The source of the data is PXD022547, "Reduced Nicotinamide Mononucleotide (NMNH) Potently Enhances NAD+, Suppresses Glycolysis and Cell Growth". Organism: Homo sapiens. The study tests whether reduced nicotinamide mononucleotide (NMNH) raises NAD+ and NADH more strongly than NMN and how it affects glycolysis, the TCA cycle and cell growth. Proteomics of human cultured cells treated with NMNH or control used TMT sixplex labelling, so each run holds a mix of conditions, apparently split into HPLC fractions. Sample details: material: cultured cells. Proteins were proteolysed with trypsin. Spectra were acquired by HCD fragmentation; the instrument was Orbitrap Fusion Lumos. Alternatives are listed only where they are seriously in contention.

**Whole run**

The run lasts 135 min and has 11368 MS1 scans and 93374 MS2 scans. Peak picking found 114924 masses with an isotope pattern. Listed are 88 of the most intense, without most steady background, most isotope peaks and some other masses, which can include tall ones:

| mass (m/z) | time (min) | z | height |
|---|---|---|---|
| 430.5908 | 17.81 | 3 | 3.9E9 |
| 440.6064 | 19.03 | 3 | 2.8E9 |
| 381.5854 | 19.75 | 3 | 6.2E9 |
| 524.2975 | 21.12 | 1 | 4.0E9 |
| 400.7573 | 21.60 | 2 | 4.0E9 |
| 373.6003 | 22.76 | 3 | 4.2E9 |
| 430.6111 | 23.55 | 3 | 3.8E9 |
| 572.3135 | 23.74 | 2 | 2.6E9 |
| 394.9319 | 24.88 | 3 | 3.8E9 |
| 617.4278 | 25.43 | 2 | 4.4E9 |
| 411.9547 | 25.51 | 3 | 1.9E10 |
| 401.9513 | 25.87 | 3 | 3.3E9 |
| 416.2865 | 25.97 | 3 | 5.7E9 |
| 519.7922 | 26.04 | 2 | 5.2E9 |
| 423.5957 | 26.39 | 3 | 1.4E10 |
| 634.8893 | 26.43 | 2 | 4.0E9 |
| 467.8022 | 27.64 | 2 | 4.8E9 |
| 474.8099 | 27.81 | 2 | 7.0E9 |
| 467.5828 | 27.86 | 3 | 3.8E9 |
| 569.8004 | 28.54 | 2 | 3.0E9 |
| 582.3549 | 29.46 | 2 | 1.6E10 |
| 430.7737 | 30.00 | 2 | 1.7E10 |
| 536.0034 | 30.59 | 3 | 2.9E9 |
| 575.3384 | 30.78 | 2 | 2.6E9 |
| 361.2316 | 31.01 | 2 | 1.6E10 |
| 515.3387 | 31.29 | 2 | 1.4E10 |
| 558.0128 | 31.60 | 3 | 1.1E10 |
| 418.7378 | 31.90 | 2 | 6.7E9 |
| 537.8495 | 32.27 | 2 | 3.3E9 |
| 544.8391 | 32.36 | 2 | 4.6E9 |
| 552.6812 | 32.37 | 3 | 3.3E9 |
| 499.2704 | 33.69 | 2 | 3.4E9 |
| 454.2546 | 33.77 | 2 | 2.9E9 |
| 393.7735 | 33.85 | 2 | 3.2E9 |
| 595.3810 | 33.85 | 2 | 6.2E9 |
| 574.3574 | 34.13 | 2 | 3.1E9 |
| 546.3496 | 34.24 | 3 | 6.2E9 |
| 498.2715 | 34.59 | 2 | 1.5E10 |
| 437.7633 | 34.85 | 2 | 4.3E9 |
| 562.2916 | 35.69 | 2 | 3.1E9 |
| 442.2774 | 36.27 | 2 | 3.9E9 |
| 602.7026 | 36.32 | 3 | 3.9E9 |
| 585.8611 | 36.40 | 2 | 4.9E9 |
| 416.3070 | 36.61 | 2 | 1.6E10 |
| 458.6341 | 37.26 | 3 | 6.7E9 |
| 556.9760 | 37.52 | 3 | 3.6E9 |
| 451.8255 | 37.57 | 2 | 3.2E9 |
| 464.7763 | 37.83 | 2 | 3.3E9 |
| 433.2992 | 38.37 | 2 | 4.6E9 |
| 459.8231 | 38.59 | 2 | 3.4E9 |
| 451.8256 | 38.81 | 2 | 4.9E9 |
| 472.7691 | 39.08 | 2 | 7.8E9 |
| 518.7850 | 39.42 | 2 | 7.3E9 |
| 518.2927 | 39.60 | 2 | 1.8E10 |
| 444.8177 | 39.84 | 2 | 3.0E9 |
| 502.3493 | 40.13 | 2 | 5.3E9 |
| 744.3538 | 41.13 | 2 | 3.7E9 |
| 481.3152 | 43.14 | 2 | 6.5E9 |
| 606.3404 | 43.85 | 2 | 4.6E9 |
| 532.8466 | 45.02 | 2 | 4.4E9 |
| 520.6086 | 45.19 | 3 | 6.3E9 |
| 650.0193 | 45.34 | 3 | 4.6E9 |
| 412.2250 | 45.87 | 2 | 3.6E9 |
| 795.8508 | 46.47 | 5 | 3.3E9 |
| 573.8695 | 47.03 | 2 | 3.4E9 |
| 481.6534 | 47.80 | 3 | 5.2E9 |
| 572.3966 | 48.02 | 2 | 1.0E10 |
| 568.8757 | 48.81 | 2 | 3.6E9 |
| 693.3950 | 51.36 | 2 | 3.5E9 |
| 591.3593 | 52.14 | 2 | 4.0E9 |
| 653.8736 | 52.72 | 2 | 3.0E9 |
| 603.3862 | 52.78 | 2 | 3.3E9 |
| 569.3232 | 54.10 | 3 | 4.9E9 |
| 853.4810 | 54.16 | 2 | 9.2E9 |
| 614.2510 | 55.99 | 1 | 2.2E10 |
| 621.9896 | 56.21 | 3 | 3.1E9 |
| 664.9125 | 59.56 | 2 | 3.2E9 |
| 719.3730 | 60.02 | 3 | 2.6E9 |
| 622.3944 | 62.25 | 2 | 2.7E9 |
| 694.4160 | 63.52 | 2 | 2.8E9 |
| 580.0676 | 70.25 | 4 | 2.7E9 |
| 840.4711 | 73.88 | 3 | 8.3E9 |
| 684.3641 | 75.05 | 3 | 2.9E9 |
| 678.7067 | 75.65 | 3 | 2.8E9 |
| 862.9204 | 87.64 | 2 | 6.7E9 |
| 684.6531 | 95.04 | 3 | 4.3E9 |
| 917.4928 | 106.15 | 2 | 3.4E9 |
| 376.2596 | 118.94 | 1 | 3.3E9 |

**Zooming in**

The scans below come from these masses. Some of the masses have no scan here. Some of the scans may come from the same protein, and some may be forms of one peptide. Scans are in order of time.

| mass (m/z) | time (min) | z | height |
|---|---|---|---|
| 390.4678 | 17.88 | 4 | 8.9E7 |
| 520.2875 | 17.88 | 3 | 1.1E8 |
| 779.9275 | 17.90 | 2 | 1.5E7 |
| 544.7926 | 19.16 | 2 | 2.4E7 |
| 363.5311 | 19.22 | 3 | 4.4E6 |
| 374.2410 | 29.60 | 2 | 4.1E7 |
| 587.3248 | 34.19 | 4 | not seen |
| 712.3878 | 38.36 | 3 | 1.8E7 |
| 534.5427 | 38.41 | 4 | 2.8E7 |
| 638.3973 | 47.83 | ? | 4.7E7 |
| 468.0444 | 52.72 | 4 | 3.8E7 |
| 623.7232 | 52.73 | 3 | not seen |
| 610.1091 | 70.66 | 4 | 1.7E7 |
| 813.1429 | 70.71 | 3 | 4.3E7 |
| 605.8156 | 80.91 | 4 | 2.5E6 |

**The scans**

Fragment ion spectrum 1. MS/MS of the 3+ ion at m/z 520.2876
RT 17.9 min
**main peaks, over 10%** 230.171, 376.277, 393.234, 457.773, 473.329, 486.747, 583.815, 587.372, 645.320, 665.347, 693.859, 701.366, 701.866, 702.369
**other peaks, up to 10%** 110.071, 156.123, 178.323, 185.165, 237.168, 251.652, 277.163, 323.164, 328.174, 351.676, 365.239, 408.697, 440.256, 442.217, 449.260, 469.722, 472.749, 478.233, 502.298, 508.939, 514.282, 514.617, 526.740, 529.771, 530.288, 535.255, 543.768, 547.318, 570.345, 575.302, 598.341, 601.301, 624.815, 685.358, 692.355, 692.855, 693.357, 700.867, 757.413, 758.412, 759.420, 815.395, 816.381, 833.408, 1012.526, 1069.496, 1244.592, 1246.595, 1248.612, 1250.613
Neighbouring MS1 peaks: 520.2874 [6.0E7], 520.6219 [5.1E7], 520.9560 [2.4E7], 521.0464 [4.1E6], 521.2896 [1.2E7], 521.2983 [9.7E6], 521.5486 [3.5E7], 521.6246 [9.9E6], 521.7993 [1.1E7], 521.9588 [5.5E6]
Peptide candidates:
#1 [TMT6plex]-YHDGNRNPK[TMT6plex]: high, 99%
Assignments: {"y1": 376.28, "y2": 473.33, "y2++": 237.17, "y3": 587.37, "y6++": 457.77, "y8++": 583.82, "b1": 393.23, "b2": 530.29, "b3": 645.32, "b3++": 323.16, "b4++": 351.68, "b5": 816.38, "b5++": 408.70, "b6++": 486.75, "b7++": 543.77, "y3-NH3": 570.35, "y6-NH3++": 449.26, "y8-NH3++": 575.30, "b6-NH3++": 478.23, "b7-NH3": 1069.50, "b7-NH3++": 535.26, "a1": 365.24, "a2": 502.30, "precursor-H2O+++": 514.28, "precursor-NH3+++": 514.62, "int(GNR)": 328.17, "int(GNRN)": 442.22, "Imm-H": 110.07, "intact tag": 230.17}

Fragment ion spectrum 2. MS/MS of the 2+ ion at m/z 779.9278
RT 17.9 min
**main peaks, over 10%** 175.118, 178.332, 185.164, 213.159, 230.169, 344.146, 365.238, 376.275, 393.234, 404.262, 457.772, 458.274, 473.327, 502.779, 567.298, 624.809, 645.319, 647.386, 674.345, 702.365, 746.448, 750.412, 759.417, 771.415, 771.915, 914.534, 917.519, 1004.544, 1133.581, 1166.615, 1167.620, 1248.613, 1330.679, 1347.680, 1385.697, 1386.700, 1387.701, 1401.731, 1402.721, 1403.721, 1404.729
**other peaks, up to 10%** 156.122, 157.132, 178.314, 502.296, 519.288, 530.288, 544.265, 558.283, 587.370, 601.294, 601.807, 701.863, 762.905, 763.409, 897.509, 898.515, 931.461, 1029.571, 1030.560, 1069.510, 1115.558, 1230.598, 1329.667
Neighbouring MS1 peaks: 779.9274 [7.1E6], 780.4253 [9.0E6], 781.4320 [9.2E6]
Same neutral mass as scan 1, in a different charge state and at about the same time. The peaks in common include that scan's b1, b2, b3, y1, y2, y3 and y6++.
Peptide candidates:
#1 [TMT6plex]-YHDGNRNPK[TMT6plex]: high, 99%
Assignments: {"y1": 376.28, "y2": 473.33, "y3": 587.37, "y6": 914.53, "y6++": 457.77, "y7": 1029.57, "y8": 1166.62, "b1": 393.23, "b2": 530.29, "b3": 645.32, "y6-NH3": 897.51, "a1": 365.24, "a2": 502.30, "precursor-NH3++": 771.42, "intact tag": 230.17, "y6++ iso1": 458.27, "y6-NH3 iso1": 898.52, "y8 iso1": 1167.62}

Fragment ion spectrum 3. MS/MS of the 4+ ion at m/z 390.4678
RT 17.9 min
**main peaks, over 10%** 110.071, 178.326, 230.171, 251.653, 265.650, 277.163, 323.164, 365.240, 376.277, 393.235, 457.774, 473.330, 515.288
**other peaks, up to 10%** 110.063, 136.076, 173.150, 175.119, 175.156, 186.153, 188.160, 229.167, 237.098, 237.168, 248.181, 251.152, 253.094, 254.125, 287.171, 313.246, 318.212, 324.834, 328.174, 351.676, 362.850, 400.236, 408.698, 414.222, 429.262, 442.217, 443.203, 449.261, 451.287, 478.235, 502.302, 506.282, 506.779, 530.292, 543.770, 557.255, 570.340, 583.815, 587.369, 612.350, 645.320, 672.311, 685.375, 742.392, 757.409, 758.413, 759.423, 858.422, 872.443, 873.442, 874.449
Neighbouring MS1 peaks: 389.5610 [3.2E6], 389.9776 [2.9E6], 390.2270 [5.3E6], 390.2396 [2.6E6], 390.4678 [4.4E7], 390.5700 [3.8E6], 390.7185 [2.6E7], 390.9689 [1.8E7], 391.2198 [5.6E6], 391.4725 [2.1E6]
The same neutral mass as scan 2, at another charge and at about the same time. Shared peaks include scan 2's b1, b2, b3, y1, y2, y3 and y6++.
Peptide candidates:
#1 [TMT6plex]-YHDGNRNPK[TMT6plex]: high, 99%
Assignments: {"y1": 376.28, "y2": 473.33, "y2++": 237.17, "y3": 587.37, "y5++": 429.26, "y6++": 457.77, "y7++": 515.29, "y8++": 583.82, "b1": 393.24, "b2": 530.29, "b2++": 265.65, "b3": 645.32, "b3++": 323.16, "b4++": 351.68, "b5++": 408.70, "b6+++": 324.83, "b7++": 543.77, "b7+++": 362.85, "y6-NH3++": 449.26, "y7-H2O++": 506.28, "y7-NH3++": 506.78, "b6-NH3++": 478.24, "a1": 365.24, "a2": 502.30, "int(HD)": 253.09, "int(GNR)": 328.17, "int(GNRN)": 442.22, "int(DGNR)": 443.20, "Imm-H": 110.07, "Imm-Y": 136.08, "intact tag": 230.17}

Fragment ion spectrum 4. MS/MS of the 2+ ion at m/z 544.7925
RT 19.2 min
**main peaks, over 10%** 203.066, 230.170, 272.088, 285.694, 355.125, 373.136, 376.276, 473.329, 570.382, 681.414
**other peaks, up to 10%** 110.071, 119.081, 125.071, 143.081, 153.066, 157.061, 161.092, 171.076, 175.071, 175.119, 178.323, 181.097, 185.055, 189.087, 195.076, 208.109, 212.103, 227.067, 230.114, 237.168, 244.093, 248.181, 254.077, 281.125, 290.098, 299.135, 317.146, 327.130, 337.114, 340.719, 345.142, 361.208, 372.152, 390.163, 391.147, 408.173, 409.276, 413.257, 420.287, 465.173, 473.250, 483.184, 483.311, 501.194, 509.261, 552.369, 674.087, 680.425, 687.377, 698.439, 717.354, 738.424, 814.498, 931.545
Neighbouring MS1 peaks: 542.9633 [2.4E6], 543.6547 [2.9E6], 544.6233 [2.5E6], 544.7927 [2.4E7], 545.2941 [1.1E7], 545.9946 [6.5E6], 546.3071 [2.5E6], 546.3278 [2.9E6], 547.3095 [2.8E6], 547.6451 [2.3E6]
Peptide candidates:
#1 DSSTQPPK[TMT6plex]: high, 99%
Assignments: {"y1": 376.28, "y2": 473.33, "y3": 570.38, "y4": 698.44, "b2": 203.07, "b3": 290.10, "b4": 391.15, "y3-H2O": 552.37, "y4-H2O": 680.43, "y4-NH3": 681.41, "b2-H2O": 185.06, "b3-H2O": 272.09, "b4-H2O": 373.14, "b5-H2O": 501.19, "a2": 175.07, "int(ST-CO)": 161.09, "int(ST-H2O)": 171.08, "int(ST)": 189.09, "int(TQ-H2O)": 212.10, "int(TQ)": 230.11, "int(STQ-H2O)": 299.14, "int(STQ)": 317.15, "intact tag": 230.17}

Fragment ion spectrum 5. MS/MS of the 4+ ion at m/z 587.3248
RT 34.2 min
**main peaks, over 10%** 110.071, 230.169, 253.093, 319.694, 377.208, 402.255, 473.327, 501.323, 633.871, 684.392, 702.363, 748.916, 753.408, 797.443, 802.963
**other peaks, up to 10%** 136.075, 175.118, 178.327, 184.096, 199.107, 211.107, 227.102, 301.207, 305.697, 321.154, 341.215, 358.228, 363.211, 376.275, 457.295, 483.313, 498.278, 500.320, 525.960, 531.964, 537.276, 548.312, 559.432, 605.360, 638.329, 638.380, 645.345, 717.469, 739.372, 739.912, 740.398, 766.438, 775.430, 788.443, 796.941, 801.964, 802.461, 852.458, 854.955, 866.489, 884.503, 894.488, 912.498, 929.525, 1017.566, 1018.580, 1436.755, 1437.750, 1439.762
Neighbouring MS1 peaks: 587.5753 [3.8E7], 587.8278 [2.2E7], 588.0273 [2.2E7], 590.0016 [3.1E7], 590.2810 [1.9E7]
Peptide candidates:
#1 [TMT6plex]-ATVHDPETGK[TMT6plex]LTTAQYR: high, 99%
Assignments: {"y1": 175.12, "y4": 537.28, "y5": 638.33, "y6": 739.37, "y7": 852.46, "y8++": 605.36, "y9++": 633.87, "y10++": 684.39, "y11++": 748.92, "y12++": 797.44, "y12+++": 531.96, "y13++": 854.96, "b1": 301.21, "b2": 402.26, "b3": 501.32, "b4": 638.38, "b4++": 319.69, "b5": 753.41, "b5++": 377.21, "y2-NH3": 321.15, "y11-H2O++": 739.91, "y11-NH3++": 740.40, "y12-H2O++": 788.44, "b3-H2O": 483.31, "a3": 473.33, "int(PE-CO)": 199.11, "int(PE)": 227.10, "int(HD)": 253.09, "Imm-H": 110.07, "Imm-Y": 136.08, "intact tag": 230.17}

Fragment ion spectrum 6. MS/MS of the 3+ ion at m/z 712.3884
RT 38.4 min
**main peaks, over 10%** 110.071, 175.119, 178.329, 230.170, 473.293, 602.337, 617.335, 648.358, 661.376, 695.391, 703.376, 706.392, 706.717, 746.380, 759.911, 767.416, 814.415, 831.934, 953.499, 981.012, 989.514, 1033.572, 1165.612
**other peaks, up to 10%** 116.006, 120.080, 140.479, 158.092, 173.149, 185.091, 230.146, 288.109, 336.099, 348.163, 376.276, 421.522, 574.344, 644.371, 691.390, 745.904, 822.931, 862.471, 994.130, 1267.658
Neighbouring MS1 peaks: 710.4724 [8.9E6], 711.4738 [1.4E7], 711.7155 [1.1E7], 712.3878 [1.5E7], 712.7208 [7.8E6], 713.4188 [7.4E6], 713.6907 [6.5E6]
Peptide candidates:
#1 K[TMT6plex]DEPDAFK[TMT6plex]ELGTGNR: fairly high, 85%
Assignments: {"y1": 175.12, "y6": 617.34, "y7": 746.38, "y10++": 661.38, "y12++": 767.42, "y13++": 831.93, "b2": 473.29, "b3": 602.34, "b5": 814.42, "b8++": 695.39, "b9++": 759.91, "b14++": 981.01, "y1-NH3": 158.09, "y13-H2O++": 822.93, "a3": 574.34, "precursor-H2O+++": 706.39, "precursor-NH3+++": 706.72, "Imm-F": 120.08, "intact tag": 230.17}

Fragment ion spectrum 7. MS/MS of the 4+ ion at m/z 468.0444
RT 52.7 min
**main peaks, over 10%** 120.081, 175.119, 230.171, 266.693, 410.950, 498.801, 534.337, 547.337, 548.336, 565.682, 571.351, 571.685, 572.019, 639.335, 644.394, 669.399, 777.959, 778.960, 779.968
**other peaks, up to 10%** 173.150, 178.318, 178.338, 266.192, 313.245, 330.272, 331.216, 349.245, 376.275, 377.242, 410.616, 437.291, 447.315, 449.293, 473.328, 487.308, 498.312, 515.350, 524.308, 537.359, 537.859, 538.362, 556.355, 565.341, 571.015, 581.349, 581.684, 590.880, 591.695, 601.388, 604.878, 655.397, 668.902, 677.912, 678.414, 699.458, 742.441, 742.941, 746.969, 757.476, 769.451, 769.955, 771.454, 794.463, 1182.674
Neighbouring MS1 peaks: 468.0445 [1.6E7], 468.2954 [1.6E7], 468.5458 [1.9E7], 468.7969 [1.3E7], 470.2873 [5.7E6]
Peptide candidates:
#1 [TMT6plex]-FFDK[TMT6plex]VIEK[TMT6plex]R: high, 99%
Assignments: {"y1": 175.12, "y2++": 266.69, "y3++": 331.22, "y5++": 437.29, "y6+++": 410.95, "y7+++": 449.29, "y8++": 746.97, "y8+++": 498.31, "b1": 377.24, "b2": 524.31, "b3": 639.34, "b4++": 498.80, "b5++": 548.34, "b6++": 604.88, "b7++": 669.40, "y2-NH3": 515.35, "y3-NH3": 644.39, "y4-NH3": 757.48, "a1": 349.25, "int(K[TMT6plex]VIE)": 699.46, "Imm-F": 120.08, "intact tag": 230.17}

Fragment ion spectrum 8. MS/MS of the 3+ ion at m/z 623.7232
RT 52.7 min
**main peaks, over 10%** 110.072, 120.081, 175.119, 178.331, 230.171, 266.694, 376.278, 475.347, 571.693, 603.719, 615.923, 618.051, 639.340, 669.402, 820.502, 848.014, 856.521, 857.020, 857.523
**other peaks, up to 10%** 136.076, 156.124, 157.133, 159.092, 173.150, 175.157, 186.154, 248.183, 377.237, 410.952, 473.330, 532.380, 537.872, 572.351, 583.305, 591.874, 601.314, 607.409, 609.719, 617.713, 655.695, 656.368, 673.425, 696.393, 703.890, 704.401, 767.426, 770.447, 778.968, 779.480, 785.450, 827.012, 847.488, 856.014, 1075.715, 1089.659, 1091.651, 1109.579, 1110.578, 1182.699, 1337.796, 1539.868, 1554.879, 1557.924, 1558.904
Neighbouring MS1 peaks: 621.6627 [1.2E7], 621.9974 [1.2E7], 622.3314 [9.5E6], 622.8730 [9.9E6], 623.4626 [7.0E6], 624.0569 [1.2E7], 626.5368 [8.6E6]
Same neutral mass as scan 7, at another charge and at about the same time. Recurring here: scan 7's b1, b3, b7++, y1, y2++ and y6+++.
Peptide candidates:
#1 [TMT6plex]-FFDK[TMT6plex]VIEK[TMT6plex]R: fairly high, 95%
Assignments: {"y1": 175.12, "y2": 532.38, "y2++": 266.69, "y6++": 615.92, "y6+++": 410.95, "b1": 377.24, "b3": 639.34, "b7": 1337.80, "b7++": 669.40, "y6-NH3++": 607.41, "precursor-NH3+++": 618.05, "Imm-F": 120.08, "intact tag": 230.17}

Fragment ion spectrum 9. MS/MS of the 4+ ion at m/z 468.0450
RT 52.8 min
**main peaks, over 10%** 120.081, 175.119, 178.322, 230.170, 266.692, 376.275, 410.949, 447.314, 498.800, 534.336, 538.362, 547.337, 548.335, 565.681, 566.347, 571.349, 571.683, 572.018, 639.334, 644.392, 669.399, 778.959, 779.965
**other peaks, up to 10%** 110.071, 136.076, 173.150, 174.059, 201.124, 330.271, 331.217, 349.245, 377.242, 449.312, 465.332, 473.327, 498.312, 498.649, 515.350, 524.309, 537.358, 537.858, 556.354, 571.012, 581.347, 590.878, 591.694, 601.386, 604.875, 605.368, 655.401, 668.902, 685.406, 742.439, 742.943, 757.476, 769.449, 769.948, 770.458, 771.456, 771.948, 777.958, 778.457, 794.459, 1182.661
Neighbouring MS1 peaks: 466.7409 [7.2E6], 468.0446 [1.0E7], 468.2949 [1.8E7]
The same precursor as scan 7 and at about the same time. The peaks in common include that scan's b5++, b6++, b7++, y1, y2++, y3++, y6+++ and y8+++.
Peptide candidates:
#1 [TMT6plex]-FFDK[TMT6plex]VIEK[TMT6plex]R: high, 99%
Assignments: {"y1": 175.12, "y2++": 266.69, "y3++": 331.22, "y6+++": 410.95, "y8+++": 498.31, "b1": 377.24, "b2": 524.31, "b3": 639.33, "b4++": 498.80, "b5++": 548.34, "b6++": 604.88, "b7++": 669.40, "b8+++": 565.68, "y2-NH3": 515.35, "y3-NH3": 644.39, "y4-NH3": 757.48, "a1": 349.25, "Imm-F": 120.08, "intact tag": 230.17, "y8+++ iso1": 498.65}

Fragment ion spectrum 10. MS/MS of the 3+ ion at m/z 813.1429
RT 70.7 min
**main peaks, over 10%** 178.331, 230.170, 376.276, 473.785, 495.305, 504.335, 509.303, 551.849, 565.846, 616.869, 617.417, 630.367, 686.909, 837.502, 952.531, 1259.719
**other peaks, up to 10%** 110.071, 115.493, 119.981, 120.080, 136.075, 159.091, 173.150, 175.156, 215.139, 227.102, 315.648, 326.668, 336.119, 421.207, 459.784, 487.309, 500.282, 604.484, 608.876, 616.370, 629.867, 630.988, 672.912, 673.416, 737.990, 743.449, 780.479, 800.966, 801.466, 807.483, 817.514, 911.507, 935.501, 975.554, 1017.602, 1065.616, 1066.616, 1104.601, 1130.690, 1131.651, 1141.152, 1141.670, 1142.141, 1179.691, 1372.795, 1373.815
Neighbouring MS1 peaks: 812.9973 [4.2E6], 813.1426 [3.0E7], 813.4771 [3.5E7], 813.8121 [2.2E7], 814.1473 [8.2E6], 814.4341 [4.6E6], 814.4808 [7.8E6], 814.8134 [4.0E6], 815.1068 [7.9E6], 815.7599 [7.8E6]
Peptide candidates:
#1 [TMT6plex]-TK[TMT6plex]EEALELIN[Deamidated]GYIQK[TMT6plex]: high, 99%
Assignments: {"y1": 376.28, "y2": 504.34, "y3": 617.42, "y4": 780.48, "y5": 837.50, "y6": 952.53, "y7": 1065.62, "b3": 817.51, "b4++": 473.79, "b5": 1017.60, "b5++": 509.30, "b6": 1130.69, "b6++": 565.85, "b7": 1259.72, "b7++": 630.37, "b8": 1372.80, "b8++": 686.91, "b9++": 743.45, "b10++": 800.97, "y2-NH3": 487.31, "y6-NH3": 935.50, "int(N[Deamidated]GY)": 336.12, "Imm-Y": 136.08, "intact tag": 230.17, "b10++ iso1": 801.47, "y7 iso1": 1066.62}

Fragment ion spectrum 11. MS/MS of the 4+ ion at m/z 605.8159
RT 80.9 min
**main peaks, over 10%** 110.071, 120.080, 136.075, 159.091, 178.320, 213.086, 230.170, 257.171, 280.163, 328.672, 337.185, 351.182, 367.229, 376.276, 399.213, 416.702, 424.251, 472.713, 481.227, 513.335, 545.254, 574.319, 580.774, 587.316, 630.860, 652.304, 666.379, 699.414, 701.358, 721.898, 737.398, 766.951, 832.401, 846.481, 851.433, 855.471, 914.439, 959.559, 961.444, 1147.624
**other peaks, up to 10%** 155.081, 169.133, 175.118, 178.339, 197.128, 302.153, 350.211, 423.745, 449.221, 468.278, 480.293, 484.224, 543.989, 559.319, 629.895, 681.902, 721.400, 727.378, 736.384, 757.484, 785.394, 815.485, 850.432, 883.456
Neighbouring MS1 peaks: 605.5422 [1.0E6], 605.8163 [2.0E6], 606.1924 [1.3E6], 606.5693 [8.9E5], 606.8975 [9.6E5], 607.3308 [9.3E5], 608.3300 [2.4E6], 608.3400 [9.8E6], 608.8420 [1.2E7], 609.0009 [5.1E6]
Peptide candidates:
#1 [TMT6plex]-HGYNMEQALGMLFWHK[TMT6plex]: high, 99%
Assignments: {"y1": 376.28, "y2": 513.34, "y2++": 257.17, "y3": 699.41, "y3++": 350.21, "y4": 846.48, "y4++": 423.75, "y5": 959.56, "y7": 1147.62, "y7++": 574.32, "y8++": 630.86, "y9++": 666.38, "b1": 367.23, "b2": 424.25, "b3": 587.32, "b4": 701.36, "b4++": 351.18, "b5": 832.40, "b5++": 416.70, "b6": 961.44, "b6++": 481.23, "b7++": 545.25, "b8++": 580.77, "y10-NH3++": 721.90, "b6-NH3++": 472.71, "a3": 559.32, "int(LGM)": 302.15, "int(GMLF)": 449.22, "Imm-H": 110.07, "Imm-F": 120.08, "Imm-Y": 136.08, "Imm-W": 159.09, "intact tag": 230.17}

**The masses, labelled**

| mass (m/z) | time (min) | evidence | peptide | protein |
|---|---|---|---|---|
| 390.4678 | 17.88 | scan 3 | [TMT6plex]-YHDGNRNPK[TMT6plex] | P4HA1 (or a close relative) |
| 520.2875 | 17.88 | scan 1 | [TMT6plex]-YHDGNRNPK[TMT6plex] | P4HA1 (or a close relative) |
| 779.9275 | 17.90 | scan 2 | [TMT6plex]-YHDGNRNPK[TMT6plex] | P4HA1 (or a close relative) |
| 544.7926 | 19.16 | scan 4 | DSSTQPPK[TMT6plex] | ZC3H18 |
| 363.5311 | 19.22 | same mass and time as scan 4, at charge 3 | DSSTQPPK[TMT6plex] | ZC3H18 |
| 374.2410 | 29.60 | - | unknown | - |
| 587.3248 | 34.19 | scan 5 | [TMT6plex]-ATVHDPETGK[TMT6plex]LTTAQYR | P4HA1 (or a close relative) |
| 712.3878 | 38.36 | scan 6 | K[TMT6plex]DEPDAFK[TMT6plex]ELGTGNR | P4HA1 (or a close relative) |
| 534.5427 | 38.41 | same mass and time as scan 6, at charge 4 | K[TMT6plex]DEPDAFK[TMT6plex]ELGTGNR | P4HA1 (or a close relative) |
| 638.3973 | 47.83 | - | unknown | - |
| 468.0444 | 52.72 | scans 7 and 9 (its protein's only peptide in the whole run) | [TMT6plex]-FFDK[TMT6plex]VIEK[TMT6plex]R | RABL3 (rests on one peptide) |
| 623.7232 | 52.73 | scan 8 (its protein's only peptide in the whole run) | [TMT6plex]-FFDK[TMT6plex]VIEK[TMT6plex]R | RABL3 (rests on one peptide) |
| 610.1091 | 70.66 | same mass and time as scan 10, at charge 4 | [TMT6plex]-TK[TMT6plex]EEALELIN[Deamidated]GYIQK[TMT6plex] | PIN1 |
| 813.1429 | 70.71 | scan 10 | [TMT6plex]-TK[TMT6plex]EEALELIN[Deamidated]GYIQK[TMT6plex] | PIN1 |
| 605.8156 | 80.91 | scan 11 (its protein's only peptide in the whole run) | [TMT6plex]-HGYNMEQALGMLFWHK[TMT6plex] | RCOR1 (rests on one peptide) |

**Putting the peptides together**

- Scans 1, 2, 3, 5 and 6: 3 peptides of Isoform 2 of Prolyl 4-hydroxylase subunit alpha-1 (P4HA1, P13674-2). These scans cover residues 312-320, 363-379 and 435-449 of its 534 residues. Each could also come from a close relative.